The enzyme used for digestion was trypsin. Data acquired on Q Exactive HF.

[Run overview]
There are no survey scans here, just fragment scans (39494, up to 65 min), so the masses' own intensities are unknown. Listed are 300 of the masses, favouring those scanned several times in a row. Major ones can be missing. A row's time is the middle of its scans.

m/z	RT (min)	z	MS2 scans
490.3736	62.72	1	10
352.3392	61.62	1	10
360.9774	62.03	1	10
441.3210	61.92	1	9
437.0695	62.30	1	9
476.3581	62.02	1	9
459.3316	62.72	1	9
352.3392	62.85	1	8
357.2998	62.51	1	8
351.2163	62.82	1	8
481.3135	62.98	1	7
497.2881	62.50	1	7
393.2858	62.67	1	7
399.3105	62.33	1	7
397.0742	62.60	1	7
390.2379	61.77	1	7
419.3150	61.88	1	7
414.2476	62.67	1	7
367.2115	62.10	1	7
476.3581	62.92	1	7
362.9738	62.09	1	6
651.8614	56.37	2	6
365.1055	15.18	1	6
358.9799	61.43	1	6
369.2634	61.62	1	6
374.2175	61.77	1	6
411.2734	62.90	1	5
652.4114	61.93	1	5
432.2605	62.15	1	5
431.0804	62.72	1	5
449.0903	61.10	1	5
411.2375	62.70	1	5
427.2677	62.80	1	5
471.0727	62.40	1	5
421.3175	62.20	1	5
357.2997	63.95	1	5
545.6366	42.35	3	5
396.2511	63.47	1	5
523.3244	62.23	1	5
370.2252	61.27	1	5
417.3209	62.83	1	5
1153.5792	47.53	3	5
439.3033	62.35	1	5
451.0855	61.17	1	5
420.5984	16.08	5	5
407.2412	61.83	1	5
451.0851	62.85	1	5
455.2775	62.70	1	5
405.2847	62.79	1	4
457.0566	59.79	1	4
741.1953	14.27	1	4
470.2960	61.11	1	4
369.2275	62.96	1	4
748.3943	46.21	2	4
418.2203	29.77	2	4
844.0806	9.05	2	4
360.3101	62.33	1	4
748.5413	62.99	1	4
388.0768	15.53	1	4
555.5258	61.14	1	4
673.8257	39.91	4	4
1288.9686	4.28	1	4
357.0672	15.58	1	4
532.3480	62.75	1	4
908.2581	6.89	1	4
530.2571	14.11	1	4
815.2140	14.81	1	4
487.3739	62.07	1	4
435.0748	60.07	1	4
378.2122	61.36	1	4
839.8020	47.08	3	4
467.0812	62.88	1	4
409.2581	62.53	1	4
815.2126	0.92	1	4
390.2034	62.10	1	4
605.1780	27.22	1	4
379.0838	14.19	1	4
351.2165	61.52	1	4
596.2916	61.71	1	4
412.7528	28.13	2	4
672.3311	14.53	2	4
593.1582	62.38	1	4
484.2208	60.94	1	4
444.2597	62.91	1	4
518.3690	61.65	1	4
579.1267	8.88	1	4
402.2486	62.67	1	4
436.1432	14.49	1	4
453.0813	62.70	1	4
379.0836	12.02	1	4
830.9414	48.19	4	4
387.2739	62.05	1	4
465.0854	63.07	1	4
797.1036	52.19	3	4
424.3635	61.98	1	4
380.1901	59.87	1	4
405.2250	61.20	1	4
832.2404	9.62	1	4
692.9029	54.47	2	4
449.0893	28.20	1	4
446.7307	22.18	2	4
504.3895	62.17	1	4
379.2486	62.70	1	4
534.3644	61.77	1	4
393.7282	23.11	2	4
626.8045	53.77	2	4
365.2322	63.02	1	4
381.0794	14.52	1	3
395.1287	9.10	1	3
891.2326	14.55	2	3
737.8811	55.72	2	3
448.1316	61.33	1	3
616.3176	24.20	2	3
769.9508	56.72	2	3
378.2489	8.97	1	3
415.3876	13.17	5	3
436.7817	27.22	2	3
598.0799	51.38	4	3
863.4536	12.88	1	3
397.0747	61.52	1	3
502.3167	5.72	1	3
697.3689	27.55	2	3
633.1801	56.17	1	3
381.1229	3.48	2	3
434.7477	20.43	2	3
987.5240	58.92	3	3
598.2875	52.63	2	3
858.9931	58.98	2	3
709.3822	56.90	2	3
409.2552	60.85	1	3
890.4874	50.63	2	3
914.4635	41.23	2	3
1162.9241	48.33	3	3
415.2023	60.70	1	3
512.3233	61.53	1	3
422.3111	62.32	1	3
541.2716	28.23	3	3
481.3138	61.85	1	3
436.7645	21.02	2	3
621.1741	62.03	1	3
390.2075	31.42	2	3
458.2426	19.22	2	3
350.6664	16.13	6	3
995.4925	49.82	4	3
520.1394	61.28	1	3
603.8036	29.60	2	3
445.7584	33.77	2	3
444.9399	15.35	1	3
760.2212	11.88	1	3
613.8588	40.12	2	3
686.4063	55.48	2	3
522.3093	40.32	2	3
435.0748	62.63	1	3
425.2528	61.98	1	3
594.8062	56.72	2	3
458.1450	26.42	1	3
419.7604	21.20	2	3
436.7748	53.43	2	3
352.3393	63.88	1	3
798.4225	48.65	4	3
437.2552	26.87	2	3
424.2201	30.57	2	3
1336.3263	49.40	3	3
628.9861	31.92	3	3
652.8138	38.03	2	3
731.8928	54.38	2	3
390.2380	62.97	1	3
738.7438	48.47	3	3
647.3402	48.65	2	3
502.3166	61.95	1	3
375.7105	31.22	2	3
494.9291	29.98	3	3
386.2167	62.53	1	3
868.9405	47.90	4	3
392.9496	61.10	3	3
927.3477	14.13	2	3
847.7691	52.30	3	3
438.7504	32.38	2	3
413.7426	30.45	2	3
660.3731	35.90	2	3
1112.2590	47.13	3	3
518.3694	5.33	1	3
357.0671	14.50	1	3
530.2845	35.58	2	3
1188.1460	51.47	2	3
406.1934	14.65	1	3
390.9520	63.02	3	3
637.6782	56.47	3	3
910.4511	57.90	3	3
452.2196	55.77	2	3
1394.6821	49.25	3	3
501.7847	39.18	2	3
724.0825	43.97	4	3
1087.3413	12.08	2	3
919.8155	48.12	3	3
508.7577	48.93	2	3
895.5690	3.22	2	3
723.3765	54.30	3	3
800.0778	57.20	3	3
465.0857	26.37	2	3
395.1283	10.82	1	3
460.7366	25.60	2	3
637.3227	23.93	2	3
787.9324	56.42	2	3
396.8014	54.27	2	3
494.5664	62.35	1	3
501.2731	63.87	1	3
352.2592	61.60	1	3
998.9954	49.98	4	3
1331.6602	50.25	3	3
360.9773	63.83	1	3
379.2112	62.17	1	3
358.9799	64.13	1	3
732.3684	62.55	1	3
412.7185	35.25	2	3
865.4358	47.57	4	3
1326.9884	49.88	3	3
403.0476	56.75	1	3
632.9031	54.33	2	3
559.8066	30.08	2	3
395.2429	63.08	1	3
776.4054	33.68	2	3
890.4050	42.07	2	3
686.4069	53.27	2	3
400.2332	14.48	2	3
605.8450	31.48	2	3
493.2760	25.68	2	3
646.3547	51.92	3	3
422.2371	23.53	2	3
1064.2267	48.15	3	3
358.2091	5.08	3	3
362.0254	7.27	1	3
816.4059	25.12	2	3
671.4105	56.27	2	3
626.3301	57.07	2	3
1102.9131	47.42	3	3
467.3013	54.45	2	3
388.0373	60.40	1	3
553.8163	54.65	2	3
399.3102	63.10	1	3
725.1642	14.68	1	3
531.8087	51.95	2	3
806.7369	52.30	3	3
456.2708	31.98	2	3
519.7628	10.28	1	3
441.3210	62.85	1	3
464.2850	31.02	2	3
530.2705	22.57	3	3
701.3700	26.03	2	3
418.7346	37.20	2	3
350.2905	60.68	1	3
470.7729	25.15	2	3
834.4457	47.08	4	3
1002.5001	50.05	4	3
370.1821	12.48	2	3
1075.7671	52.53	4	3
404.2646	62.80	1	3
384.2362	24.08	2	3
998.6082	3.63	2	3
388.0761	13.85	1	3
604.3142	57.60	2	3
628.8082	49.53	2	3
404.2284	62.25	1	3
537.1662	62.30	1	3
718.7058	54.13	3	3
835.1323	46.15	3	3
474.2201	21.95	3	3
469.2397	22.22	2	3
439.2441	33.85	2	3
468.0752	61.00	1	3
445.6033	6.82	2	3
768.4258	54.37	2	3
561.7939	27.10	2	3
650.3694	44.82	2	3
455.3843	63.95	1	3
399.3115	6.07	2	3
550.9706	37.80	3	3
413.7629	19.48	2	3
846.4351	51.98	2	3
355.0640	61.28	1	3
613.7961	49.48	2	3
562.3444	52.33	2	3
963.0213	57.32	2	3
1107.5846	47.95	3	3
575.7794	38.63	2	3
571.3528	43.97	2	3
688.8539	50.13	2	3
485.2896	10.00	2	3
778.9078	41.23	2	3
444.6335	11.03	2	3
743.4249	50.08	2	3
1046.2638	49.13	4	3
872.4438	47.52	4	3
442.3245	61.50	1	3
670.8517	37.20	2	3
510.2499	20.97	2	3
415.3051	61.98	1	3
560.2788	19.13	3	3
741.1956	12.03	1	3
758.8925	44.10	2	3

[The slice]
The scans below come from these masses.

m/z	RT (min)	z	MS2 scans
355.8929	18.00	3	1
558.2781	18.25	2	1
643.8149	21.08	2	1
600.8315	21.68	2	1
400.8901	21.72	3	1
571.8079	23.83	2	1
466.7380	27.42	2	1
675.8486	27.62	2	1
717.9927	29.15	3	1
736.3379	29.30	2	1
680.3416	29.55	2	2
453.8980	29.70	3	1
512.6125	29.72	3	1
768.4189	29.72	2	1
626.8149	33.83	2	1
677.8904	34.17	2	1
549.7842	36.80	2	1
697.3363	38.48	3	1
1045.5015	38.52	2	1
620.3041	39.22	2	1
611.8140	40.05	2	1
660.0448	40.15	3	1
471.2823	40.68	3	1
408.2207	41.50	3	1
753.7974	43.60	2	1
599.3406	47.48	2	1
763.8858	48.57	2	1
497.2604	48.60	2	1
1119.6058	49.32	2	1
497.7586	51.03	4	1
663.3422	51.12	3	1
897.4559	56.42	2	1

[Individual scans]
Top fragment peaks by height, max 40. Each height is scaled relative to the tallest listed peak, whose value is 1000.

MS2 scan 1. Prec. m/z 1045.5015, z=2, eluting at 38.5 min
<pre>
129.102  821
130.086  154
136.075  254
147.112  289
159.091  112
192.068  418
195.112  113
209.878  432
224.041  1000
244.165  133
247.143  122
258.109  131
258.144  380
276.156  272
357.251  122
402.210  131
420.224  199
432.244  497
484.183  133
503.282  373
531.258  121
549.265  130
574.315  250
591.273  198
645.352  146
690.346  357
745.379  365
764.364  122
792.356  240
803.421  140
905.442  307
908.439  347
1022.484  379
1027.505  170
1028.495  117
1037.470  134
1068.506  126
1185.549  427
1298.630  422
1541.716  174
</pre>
Proposed peptide: KYQEGWLYNYGNAAGVEK, 0.99
Peaks accounted for:
129.102: y1-H2O
130.086: y1-NH3
136.075: imm(Y)
147.112: y1
159.091: imm(W)
258.109: int QE
258.144: y2-H2O
276.156: y2
402.210: b3-H2O
420.224: b3
432.244: y4
503.282: y5
531.258: b4-H2O
549.265: b4
574.315: y6
745.379: y8
764.364: a6
792.356: b6
905.442: b7
908.439: y9
1022.484: y10
1068.506: b8
1185.549: y11
1298.630: y12
1541.716: y14

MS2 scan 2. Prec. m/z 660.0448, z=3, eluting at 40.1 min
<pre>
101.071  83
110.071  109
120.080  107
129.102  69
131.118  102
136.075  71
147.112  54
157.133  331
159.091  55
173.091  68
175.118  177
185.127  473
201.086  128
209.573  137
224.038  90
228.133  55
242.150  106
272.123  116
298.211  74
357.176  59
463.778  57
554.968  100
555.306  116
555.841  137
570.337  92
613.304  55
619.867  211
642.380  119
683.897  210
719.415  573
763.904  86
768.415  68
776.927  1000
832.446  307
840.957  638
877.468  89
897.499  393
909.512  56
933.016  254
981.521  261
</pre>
Proposed peptide: IALQDAQQALSLRPAVQR, 0.99
Peaks accounted for:
101.071: imm(Q)
157.133: a2
175.118: y1
185.127: b2
228.133: int VQ
242.150: int LQ
298.211: b3
357.176: int LQD
463.778: y8^2
555.841: y10^2
570.337: y5
619.867: y11^2
683.897: y12^2
719.415: y13^2
768.415: y14-NH3^2
776.927: y14^2
832.446: y15-NH3^2
840.957: y15^2
897.499: y16^2
933.016: y17^2

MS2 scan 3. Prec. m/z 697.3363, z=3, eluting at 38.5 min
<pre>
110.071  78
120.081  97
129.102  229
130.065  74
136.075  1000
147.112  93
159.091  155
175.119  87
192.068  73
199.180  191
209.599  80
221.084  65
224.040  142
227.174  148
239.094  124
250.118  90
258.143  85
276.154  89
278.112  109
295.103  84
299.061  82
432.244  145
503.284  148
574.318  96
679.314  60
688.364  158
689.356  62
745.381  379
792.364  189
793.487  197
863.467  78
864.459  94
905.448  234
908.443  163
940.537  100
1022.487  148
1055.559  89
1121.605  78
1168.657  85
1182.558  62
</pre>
Same neutral mass as scan 1, at another charge and at about the same time. Shared peaks include scan 1's y1, y2, y4, y5, y6, y8, y9 and y10.
Proposed peptide: KYQEGWLYNYGNAAGVEK, 0.99
Peaks accounted for:
129.102: y1-H2O
136.075: imm(Y)
147.112: y1
159.091: imm(W)
250.118: int YN-CO
258.143: y2-H2O
276.154: y2
278.112: int YN
432.244: y4
503.284: y5
574.318: y6
688.364: y7
745.381: y8
792.364: b6
905.448: b7
908.443: y9
1022.487: y10
1182.558: b9

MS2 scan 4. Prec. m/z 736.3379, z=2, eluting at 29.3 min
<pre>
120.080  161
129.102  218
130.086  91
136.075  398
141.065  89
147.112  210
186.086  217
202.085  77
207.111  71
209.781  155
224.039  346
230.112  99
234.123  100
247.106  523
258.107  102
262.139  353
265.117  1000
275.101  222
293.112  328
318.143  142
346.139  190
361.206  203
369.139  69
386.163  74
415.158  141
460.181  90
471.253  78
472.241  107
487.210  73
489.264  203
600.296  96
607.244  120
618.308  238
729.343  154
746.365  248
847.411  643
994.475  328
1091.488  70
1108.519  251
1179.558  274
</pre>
Proposed peptide: EYANFTQEQVDK, 0.99
Peaks accounted for:
120.080: imm(F)
129.102: y1-H2O
130.086: y1-NH3
136.075: imm(Y)
147.112: y1
186.086: int AN
230.112: int TQ
258.107: int QE
262.139: y2
265.117: a2
275.101: b2-H2O
293.112: b2
346.139: b3-H2O
361.206: y3
386.163: int QEQ
460.181: b4-H2O
471.253: y4-H2O
472.241: y4-NH3
487.210: int TQEQ
489.264: y4
600.296: y5-H2O
607.244: b5-H2O
618.308: y5
729.343: y6-NH3
746.365: y6
847.411: y7
994.475: y8
1091.488: y9-NH3
1108.519: y9
1179.558: y10

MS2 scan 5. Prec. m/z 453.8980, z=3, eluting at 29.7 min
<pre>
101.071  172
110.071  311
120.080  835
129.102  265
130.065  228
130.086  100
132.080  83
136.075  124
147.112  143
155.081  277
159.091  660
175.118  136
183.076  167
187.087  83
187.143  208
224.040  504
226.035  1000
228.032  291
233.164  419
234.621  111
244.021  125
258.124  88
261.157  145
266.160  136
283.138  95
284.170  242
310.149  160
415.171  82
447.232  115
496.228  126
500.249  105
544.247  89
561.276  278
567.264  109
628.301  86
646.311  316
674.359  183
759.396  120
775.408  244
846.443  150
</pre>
Proposed peptide: QAGAWATINYHK, 0.99
Peaks accounted for:
101.071: a1
110.071: imm(H)
129.102: y1-H2O
130.086: y1-NH3
136.075: imm(Y)
147.112: y1
159.091: imm(W)
183.076: b2-NH3
266.160: y2-H2O
284.170: y2
310.149: b4-H2O
415.171: int NYH
447.232: y3
496.228: b5-H2O
544.247: y4-NH3
561.276: y4
567.264: b6-H2O
674.359: y5
775.408: y6
846.443: y7

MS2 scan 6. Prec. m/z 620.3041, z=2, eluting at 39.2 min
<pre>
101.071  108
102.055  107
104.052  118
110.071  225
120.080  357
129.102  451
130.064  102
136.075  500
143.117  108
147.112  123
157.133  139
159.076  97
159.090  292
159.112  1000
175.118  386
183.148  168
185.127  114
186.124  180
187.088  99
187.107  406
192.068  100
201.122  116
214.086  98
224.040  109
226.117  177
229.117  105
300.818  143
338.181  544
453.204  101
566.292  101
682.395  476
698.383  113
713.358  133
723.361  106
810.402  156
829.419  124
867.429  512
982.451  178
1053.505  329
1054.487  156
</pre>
Proposed peptide: SVADGPFIDYR, 0.99
Peaks accounted for:
120.080: imm(F)
136.075: imm(Y)
159.112: a2
175.118: y1
187.107: b2
201.122: int ID-CO
229.117: int ID
338.181: y2
453.204: y3
566.292: y4
713.358: y5
810.402: y6
867.429: y7
982.451: y8
1053.505: y9

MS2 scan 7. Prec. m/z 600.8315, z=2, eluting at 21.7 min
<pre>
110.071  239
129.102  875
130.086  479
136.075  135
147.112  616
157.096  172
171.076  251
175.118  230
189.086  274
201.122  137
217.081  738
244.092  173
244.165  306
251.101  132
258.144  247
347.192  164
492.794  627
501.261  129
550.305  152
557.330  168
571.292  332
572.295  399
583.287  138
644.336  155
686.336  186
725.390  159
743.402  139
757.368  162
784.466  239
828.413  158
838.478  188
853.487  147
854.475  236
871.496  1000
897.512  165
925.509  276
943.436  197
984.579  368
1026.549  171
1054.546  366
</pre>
Proposed peptide: TDISARPLAEK, 0.99
Peaks accounted for:
129.102: y1-H2O
130.086: y1-NH3
147.112: y1
189.086: a2
201.122: int IS
217.081: b2
258.144: y2-H2O
347.192: y3
492.794: y9^2
550.305: y10^2
557.330: y5
644.336: b6
784.466: y7
853.487: y8-H2O
854.475: b8
871.496: y8
897.512: a9
925.509: b9
984.579: y9
1026.549: a10
1054.546: b10

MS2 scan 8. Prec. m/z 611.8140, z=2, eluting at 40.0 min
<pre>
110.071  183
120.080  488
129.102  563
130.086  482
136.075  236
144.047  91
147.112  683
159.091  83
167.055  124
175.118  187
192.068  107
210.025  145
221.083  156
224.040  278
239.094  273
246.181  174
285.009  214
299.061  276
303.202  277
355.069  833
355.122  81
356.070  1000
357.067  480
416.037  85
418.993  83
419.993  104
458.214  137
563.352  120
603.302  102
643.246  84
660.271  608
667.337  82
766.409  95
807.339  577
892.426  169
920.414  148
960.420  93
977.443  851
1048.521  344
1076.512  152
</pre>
Proposed peptide: RWDSDFLGVK, 0.99
Peaks accounted for:
120.080: imm(F)
129.102: y1-H2O
130.086: y1-NH3
147.112: y1
159.091: imm(W)
246.181: y2
303.202: y3
458.214: b3
563.352: y5
603.302: parent-NH3^2
643.246: b5-NH3
660.271: b5
807.339: b6
892.426: a7
920.414: b7
960.420: b8-NH3
977.443: b8
1048.521: a9
1076.512: b9

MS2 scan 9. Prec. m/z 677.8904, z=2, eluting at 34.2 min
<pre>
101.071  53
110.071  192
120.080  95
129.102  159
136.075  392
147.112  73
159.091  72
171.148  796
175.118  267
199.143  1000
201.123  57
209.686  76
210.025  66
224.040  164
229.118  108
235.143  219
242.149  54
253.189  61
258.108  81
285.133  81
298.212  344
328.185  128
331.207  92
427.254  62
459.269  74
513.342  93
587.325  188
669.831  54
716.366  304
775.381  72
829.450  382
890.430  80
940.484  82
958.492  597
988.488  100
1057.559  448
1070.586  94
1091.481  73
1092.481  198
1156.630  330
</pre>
Proposed peptide: VVVVEIEQQGVR, 0.99
Peaks accounted for:
101.071: imm(Q)
171.148: a2
175.118: y1
199.143: b2
201.123: int VE-CO
229.118: int VE
258.108: int EQ
298.212: b3
328.185: int VVE
331.207: y3
427.254: int VVVE
459.269: y4
587.325: y5
716.366: y6
829.450: y7
940.484: y8-H2O
958.492: y8
1057.559: y9
1156.630: y10

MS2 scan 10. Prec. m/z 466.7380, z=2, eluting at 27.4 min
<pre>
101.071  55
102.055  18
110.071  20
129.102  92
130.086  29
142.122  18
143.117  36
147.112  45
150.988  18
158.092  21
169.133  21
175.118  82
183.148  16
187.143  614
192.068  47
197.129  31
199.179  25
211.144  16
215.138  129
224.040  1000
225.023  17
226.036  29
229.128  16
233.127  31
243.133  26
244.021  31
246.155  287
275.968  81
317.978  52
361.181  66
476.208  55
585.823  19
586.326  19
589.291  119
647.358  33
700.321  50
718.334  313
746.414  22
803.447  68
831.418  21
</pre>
Proposed peptide: TLELDDAR, 0.99
Peaks accounted for:
102.055: imm(E)
158.092: y1-NH3
175.118: y1
187.143: a2
197.129: b2-H2O
215.138: b2
229.128: y2-NH3
243.133: int LE
246.155: y2
361.181: y3
476.208: y4
589.291: y5
700.321: y6-H2O
718.334: y6
831.418: y7

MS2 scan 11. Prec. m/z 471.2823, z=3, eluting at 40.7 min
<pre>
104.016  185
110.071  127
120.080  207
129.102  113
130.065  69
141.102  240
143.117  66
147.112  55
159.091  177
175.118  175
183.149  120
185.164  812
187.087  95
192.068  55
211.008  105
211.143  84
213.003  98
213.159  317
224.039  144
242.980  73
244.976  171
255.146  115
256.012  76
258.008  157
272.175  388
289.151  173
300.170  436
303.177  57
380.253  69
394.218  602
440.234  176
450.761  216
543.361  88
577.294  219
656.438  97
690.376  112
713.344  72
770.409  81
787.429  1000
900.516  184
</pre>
Proposed peptide: LVLWLPLHHQR, 0.99
Peaks accounted for:
110.071: imm(H)
159.091: imm(W)
175.118: y1
183.149: int LP-CO
185.164: a2
211.143: int LP
213.159: b2
272.175: int LW-CO
289.151: y4^2
300.170: int LW
303.177: y2
394.218: y6^2
440.234: y3
450.761: y7^2
577.294: y4
690.376: y5
770.409: y6-NH3
787.429: y6
900.516: y7

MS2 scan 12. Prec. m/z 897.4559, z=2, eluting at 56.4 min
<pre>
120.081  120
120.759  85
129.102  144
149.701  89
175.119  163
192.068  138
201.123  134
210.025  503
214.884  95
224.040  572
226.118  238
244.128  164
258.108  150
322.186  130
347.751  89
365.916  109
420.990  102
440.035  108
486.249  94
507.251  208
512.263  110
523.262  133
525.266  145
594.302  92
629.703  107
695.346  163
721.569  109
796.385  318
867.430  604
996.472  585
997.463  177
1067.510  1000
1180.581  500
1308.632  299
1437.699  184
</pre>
Proposed peptide: GVSLEQLAEATTANFSR, 0.99
Peaks accounted for:
120.081: imm(F)
129.102: a2
175.119: y1
201.123: int SL
226.118: b3-H2O
244.128: b3
258.108: int EQ
486.249: b5
523.262: y4
594.302: y5
695.346: y6
796.385: y7
867.430: y8
996.472: y9
1067.510: y10
1180.581: y11
1437.699: y13

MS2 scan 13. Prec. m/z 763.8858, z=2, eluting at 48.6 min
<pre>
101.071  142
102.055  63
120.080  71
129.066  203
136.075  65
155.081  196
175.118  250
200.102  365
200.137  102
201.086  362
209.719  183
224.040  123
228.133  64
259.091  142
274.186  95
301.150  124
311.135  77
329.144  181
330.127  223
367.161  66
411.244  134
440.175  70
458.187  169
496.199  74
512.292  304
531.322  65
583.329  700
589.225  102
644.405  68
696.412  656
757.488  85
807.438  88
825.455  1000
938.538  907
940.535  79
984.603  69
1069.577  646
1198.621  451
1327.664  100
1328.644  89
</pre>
Proposed peptide: GAAEEMLEIATHVR, 0.75; alternatively other, 0.25
Peaks accounted for:
101.071: a2
102.055: imm(E)
129.066: b2
175.118: y1
200.102: b3
201.086: int AE
259.091: int EE
274.186: y2
301.150: a4
311.135: b4-H2O
329.144: b4
330.127: int AEE
411.244: y3
440.175: b5-H2O
458.187: b5
512.292: y4
583.329: y5
589.225: b6
696.412: y6
807.438: y7-H2O
825.455: y7
938.538: y8
1069.577: y9
1198.621: y10
1327.664: y11

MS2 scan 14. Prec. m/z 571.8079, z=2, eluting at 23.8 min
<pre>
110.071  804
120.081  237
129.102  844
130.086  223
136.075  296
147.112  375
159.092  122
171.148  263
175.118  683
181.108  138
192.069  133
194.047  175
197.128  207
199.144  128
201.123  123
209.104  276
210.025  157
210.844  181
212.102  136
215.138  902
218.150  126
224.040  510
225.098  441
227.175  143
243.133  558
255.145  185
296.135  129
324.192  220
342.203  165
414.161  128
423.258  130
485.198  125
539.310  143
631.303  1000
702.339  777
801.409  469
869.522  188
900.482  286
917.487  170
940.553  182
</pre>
Proposed peptide: EIVVAPNSDAK, 0.99
Peaks accounted for:
129.102: y1-H2O
130.086: y1-NH3
147.112: y1
171.148: int VV-CO
199.144: int VV
201.123: y2-NH3
212.102: int PN
215.138: a2
218.150: y2
243.133: b2
324.192: b3-H2O
342.203: b3
414.161: int PNSD
423.258: b4-H2O
485.198: int PNSDA
631.303: y6
702.339: y7
801.409: y8
900.482: y9

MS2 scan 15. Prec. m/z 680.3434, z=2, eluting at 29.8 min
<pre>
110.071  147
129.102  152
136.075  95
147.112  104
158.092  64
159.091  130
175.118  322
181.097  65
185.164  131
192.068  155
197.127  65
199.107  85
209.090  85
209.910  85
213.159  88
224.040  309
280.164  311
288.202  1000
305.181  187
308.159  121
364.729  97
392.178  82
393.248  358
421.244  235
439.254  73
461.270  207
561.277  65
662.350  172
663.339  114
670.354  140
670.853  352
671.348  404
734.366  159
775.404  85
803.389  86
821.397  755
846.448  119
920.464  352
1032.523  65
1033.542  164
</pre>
Same neutral mass as scan 5, at another charge and at about the same time. Recurring here: that scan's y1, y4, y6 and y7.
Proposed peptide: QAGAWATINYHK, 0.90
Peaks accounted for:
110.071: imm(H)
129.102: y1-H2O
136.075: imm(Y)
147.112: y1
159.091: imm(W)
561.277: y4
775.404: y6
846.448: y7
1032.523: y8

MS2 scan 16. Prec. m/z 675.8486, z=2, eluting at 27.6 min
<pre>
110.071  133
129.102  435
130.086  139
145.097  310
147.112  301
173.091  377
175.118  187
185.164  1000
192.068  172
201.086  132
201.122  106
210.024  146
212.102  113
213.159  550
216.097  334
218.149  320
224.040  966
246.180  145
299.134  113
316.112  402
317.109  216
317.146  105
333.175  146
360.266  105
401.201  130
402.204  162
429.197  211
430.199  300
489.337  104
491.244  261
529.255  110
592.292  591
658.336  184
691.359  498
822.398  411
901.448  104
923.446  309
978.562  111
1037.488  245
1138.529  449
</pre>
Proposed peptide: VLTNTMVTSADAK, 0.99
Peaks accounted for:
129.102: y1-H2O
130.086: y1-NH3
147.112: y1
185.164: a2
201.122: y2-NH3
213.159: b2
216.097: int TN
218.149: y2
299.134: int TNT-H2O
317.146: int TNT
333.175: y3
491.244: y5
592.292: y6
691.359: y7
822.398: y8
923.446: y9
1037.488: y10
1138.529: y11

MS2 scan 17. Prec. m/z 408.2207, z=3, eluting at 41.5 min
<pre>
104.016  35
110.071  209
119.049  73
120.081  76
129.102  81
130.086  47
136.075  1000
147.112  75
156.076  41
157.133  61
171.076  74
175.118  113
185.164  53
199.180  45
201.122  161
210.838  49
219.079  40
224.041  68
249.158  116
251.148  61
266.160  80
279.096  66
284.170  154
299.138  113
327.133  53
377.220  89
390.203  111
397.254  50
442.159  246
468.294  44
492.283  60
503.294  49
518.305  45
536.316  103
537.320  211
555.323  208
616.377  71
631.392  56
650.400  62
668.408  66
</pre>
Proposed peptide: YYDLISALHK, 0.99
Peaks accounted for:
110.071: imm(H)
129.102: y1-H2O
130.086: y1-NH3
136.075: imm(Y)
147.112: y1
201.122: int IS
251.148: int LH
266.160: y2-H2O
279.096: int YD
284.170: y2
299.138: a2
327.133: b2
397.254: y3
442.159: b3
468.294: y4
555.323: y5
650.400: y6-H2O
668.408: y6

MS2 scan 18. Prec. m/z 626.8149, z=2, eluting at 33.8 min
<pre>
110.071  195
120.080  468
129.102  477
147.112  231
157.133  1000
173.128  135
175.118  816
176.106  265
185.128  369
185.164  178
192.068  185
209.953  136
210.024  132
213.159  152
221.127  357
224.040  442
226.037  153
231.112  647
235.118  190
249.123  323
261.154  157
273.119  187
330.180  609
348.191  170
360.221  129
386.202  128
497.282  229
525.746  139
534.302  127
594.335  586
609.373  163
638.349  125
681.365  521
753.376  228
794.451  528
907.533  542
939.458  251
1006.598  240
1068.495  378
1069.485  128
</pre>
Proposed peptide: AIEWDESFKK, 0.99
Peaks accounted for:
120.080: imm(F)
129.102: y1-H2O
147.112: y1
157.133: a2
185.128: b2
525.746: y8-H2O^2
638.349: y5
753.376: y6
939.458: y7
1068.495: y8

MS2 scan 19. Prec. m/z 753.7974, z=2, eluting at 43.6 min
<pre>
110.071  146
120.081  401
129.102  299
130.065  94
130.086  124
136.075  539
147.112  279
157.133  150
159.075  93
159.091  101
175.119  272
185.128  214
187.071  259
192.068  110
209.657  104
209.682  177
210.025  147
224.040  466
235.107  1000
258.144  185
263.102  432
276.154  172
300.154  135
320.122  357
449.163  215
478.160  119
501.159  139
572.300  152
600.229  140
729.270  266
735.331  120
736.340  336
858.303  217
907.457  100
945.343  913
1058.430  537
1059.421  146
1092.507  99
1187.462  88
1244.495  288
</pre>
Proposed peptide: unknown

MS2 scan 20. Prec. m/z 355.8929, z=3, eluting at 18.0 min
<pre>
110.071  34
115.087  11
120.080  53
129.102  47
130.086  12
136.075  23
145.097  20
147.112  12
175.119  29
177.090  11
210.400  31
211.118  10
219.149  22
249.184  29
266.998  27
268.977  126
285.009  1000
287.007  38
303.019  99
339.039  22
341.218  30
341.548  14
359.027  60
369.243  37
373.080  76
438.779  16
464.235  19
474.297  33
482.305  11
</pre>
Proposed peptide: unknown

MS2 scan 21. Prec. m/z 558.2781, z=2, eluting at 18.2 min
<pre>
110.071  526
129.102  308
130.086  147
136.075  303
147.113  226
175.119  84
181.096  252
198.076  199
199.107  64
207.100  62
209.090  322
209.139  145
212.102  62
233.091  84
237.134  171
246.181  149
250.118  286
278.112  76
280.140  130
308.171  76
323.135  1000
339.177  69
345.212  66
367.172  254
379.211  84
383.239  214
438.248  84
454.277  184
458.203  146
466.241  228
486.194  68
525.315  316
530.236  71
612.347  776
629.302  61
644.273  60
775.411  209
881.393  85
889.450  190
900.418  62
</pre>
Proposed peptide: EPNYSAAHVK, 0.99
Peaks accounted for:
110.071: imm(H)
129.102: y1-H2O
130.086: y1-NH3
136.075: imm(Y)
147.113: y1
199.107: a2
209.090: b2-H2O
209.139: int HV-CO
212.102: int PN
237.134: int HV
246.181: y2
250.118: int NY-CO
278.112: int NY
280.140: int AAH
308.171: int AHV
323.135: b3-H2O
367.172: int SAAH
379.211: int AAHV
383.239: y3
454.277: y4
486.194: b4-H2O
525.315: y5
612.347: y6
644.273: b6-H2O
775.411: y7
889.450: y8

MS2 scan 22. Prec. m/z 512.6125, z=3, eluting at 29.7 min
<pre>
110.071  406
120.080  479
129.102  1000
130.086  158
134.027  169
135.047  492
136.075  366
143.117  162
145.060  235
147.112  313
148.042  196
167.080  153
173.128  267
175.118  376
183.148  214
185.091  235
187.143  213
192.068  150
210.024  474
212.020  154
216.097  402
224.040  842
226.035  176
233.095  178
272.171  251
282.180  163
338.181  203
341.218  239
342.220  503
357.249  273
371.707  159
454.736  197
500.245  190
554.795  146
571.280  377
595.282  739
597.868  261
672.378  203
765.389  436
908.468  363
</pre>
Proposed peptide: SGAIVSIGSNAAHVPR, 0.90
Peaks accounted for:
110.071: imm(H)
145.060: b2
175.118: y1
216.097: b3
272.171: y2
454.736: y9^2
554.795: y11^2
908.468: y9

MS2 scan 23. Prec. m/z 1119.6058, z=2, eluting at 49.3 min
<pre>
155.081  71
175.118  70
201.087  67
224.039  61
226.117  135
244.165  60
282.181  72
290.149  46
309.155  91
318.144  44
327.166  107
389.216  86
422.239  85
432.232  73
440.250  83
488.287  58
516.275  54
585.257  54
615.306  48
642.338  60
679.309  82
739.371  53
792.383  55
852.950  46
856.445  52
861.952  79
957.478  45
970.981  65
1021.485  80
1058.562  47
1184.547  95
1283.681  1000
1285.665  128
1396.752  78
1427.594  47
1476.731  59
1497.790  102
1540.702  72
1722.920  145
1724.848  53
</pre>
Proposed peptide: VVGPYPQTIPQGSQQLLAWR, 0.90
Peaks accounted for:
155.081: int GP
175.118: y1
226.117: int PQ
318.144: int GPY
432.232: y3
516.275: b5
642.338: y11^2
852.950: y15-H2O^2
861.952: y15^2
1058.562: y9
1283.681: y11
1396.752: y12
1497.790: y13
1722.920: y15

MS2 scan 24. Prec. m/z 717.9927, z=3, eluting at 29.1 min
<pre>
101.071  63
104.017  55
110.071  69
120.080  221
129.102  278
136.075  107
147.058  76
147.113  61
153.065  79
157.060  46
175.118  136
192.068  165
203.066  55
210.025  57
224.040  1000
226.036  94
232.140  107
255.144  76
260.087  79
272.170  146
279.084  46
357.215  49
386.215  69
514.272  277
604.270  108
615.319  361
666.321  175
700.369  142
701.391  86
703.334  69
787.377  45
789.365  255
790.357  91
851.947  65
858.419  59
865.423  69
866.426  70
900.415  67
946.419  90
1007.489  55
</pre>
Proposed peptide: VDKLSEDAFDDQC[+71.0371]TGANPR, 0.90
Peaks accounted for:
101.071: imm(Q)
120.080: imm(F)
175.118: y1
255.144: y2-NH3
272.170: y2
357.215: int DKL
386.215: y3
514.272: y5
615.319: y6
787.377: b7
789.365: y7
858.419: b8

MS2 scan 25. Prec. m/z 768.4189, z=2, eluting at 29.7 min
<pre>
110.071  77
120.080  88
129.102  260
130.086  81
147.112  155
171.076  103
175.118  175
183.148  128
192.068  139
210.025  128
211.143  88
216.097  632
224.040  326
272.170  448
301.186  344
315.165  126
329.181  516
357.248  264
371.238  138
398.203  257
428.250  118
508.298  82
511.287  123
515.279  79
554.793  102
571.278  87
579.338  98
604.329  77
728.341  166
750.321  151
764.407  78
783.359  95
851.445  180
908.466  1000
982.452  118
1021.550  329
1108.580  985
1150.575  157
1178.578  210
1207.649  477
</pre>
Same neutral mass as scan 22, in a different charge state and at about the same time. Shared peaks include that scan's b3, y1, y2, y9 and y11^2.
Proposed peptide: SGAIVSIGSNAAHVPR, 0.99
Peaks accounted for:
110.071: imm(H)
175.118: y1
216.097: b3
272.170: y2
301.186: a4
329.181: b4
371.238: y3
428.250: b5
508.298: y4
515.279: b6
554.793: y11^2
579.338: y5
604.329: y12^2
764.407: y7
851.445: y8
908.466: y9
1021.550: y10
1108.580: y11
1207.649: y12

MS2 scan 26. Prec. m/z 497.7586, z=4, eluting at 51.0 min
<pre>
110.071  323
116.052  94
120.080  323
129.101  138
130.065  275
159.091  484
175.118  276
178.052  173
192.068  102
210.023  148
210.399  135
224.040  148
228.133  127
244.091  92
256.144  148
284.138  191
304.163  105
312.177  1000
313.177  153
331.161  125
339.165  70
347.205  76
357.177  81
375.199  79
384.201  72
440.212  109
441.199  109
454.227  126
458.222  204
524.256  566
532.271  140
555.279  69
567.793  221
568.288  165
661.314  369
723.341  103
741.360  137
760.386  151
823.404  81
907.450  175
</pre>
Proposed peptide: QDLTPWLAGVFVHPDHR, 0.99
Peaks accounted for:
110.071: imm(H)
120.080: imm(F)
159.091: imm(W)
175.118: y1
228.133: int AGV
244.091: b2
256.144: int PW-CO
284.138: int PW
304.163: int GVF
312.177: y2
331.161: y5^2
339.165: b3-H2O
357.177: b3
375.199: int AGVF
384.201: int FVH
440.212: b4-H2O
441.199: b4-NH3
454.227: y7^2
458.222: b4
524.256: y4
532.271: y9^2
555.279: b5
567.793: y10^2
661.314: y5
723.341: b6-H2O
741.360: b6
760.386: y6
907.450: y7

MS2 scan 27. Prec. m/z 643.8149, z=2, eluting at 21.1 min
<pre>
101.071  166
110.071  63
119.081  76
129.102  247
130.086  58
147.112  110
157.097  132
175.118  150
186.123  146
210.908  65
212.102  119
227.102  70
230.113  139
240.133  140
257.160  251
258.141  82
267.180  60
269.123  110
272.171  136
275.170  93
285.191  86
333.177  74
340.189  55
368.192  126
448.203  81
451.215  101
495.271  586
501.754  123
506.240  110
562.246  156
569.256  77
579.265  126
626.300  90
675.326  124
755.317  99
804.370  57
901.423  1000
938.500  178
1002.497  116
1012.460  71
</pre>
Proposed peptide: VGTQPEINDADK, 0.99
Peaks accounted for:
101.071: imm(Q)
129.102: a2
130.086: y1-NH3
147.112: y1
157.097: b2
212.102: int TQ-H2O
227.102: int PE
230.113: int TQ
240.133: b3-H2O
258.141: b3
333.177: y3
368.192: b4-H2O
448.203: y4
451.215: y8^2
506.240: y9-H2O^2
562.246: y5
569.256: int PEIND
675.326: y6
804.370: y7
901.423: y8
1012.460: y9-NH3

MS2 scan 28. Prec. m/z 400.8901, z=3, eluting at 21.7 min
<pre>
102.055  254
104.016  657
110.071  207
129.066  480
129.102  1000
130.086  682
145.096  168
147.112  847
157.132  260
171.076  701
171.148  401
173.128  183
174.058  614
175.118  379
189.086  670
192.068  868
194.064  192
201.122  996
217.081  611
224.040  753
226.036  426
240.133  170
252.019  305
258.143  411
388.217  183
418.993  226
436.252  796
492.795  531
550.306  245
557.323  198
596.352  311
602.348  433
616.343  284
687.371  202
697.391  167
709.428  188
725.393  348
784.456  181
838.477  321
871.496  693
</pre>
The same neutral mass as scan 7, in a different charge state and at about the same time. Shared peaks include scan 7's b2, y1, y5, y8, y9^2 and y10^2.
Proposed peptide: TDISARPLAEK, 0.99
Peaks accounted for:
102.055: imm(E)
129.102: y1-H2O
130.086: y1-NH3
147.112: y1
189.086: a2
217.081: b2
258.143: y2-H2O
436.252: y8^2
492.795: y9^2
550.306: y10^2
557.323: y5
871.496: y8

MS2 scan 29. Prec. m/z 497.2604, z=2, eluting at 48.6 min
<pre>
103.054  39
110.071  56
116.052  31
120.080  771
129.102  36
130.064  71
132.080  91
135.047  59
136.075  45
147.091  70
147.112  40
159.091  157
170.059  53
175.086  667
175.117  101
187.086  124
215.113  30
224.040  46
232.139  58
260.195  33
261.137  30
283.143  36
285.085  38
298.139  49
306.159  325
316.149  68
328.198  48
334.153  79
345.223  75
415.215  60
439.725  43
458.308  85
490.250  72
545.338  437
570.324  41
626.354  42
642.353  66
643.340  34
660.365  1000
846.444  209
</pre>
Proposed peptide: FWDSLLGR, 0.99
Peaks accounted for:
120.080: imm(F)
159.091: imm(W)
175.117: y1
215.113: y2-NH3
232.139: y2
298.139: int DSL-H2O
306.159: a2
316.149: int DSL
328.198: y3-NH3
334.153: b2
345.223: y3
415.215: y7-NH3^2
458.308: y4
545.338: y5
642.353: y6-H2O
643.340: y6-NH3
660.365: y6
846.444: y7

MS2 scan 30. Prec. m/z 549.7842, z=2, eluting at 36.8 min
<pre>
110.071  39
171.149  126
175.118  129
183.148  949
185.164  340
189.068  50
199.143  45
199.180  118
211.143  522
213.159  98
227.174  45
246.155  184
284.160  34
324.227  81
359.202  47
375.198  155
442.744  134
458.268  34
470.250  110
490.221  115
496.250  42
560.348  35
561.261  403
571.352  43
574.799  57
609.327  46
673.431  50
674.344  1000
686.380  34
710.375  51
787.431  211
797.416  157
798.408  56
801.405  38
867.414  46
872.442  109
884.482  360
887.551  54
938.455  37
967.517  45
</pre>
Proposed peptide: MGISTIASYR, 0.99
Peaks accounted for:
175.118: y1
189.068: b2
490.221: b5
496.250: y4
609.327: y5
674.344: b7
710.375: y6
797.416: y7
967.517: y9
Further peaks fit a co-eluting peptide: LVPIIADEAR, charge 2, m/z 548.82; its peaks: b2 213.159, y2 246.155, y3 375.198, y5 561.261, y7 787.431, y8 884.482

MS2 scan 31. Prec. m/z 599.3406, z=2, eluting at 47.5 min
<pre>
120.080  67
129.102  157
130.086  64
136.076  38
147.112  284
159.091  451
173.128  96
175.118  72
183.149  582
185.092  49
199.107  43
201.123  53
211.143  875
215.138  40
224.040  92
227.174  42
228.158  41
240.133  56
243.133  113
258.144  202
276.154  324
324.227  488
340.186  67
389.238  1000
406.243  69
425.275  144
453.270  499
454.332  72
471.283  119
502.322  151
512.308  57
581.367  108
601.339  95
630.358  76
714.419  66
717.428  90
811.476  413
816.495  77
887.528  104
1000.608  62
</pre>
Proposed peptide: SLWPLGQQLR, 0.99
Peaks accounted for:
159.091: imm(W)
173.128: a2
175.118: y1
201.123: b2
406.243: y7^2
601.339: y5
714.419: y6
811.476: y7
Further peaks fit a co-eluting peptide: TPLAVLQSTLR, charge 2, m/z 599.86; its peaks: b2 199.107, y6 717.428, y7 816.495, y8 887.528, y9 1000.608

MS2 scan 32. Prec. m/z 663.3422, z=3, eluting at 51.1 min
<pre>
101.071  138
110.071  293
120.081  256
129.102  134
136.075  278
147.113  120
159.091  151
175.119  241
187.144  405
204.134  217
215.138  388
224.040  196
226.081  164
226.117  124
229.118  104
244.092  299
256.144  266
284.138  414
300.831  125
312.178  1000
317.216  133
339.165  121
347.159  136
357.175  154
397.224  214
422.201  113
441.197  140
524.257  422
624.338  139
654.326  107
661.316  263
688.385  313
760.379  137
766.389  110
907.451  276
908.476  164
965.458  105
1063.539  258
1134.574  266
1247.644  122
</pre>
Same neutral mass as scan 26, at another charge and at about the same time. The peaks in common include scan 26's b2, b3, y1, y2, y4, y5, y6 and y7.
Proposed peptide: QDLTPWLAGVFVHPDHR, 0.99
Peaks accounted for:
101.071: a1
110.071: imm(H)
120.081: imm(F)
159.091: imm(W)
175.119: y1
187.144: int LT-CO
215.138: int LT
226.081: b2-H2O
229.118: int DL
244.092: b2
256.144: int PW-CO
284.138: int PW
312.178: y2
339.165: b3-H2O
357.175: b3
397.224: int PWL
441.197: b4-NH3
524.257: y4
624.338: y11^2
661.316: y5
760.379: y6
907.451: y7
965.458: b9-NH3
1063.539: y9
1134.574: y10

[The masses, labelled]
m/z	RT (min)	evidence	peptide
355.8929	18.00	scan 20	not assigned
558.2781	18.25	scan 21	EPNYSAAHVK
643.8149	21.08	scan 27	VGTQPEINDADK
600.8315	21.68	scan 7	TDISARPLAEK
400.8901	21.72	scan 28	TDISARPLAEK
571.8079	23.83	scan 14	EIVVAPNSDAK
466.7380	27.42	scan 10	TLELDDAR
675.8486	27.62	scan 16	VLTNTMVTSADAK
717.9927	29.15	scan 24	VDKLSEDAFDDQC[+71.0371]TGANPR
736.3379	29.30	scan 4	EYANFTQEQVDK
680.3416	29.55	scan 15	QAGAWATINYHK
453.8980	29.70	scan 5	QAGAWATINYHK
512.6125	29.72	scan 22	SGAIVSIGSNAAHVPR
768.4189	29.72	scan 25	SGAIVSIGSNAAHVPR
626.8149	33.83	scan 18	AIEWDESFKK
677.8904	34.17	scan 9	VVVVEIEQQGVR
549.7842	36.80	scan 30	MGISTIASYR
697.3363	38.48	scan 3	KYQEGWLYNYGNAAGVEK
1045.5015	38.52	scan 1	KYQEGWLYNYGNAAGVEK
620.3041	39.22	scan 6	SVADGPFIDYR
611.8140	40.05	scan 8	RWDSDFLGVK
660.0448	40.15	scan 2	IALQDAQQALSLRPAVQR
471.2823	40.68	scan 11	LVLWLPLHHQR
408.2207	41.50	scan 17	YYDLISALHK
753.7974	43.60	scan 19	not assigned
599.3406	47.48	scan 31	SLWPLGQQLR
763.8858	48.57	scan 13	GAAEEMLEIATHVR (uncertain)
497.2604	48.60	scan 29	FWDSLLGR
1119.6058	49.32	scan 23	VVGPYPQTIPQGSQQLLAWR
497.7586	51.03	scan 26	QDLTPWLAGVFVHPDHR
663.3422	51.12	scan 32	QDLTPWLAGVFVHPDHR
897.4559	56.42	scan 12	GVSLEQLAEATTANFSR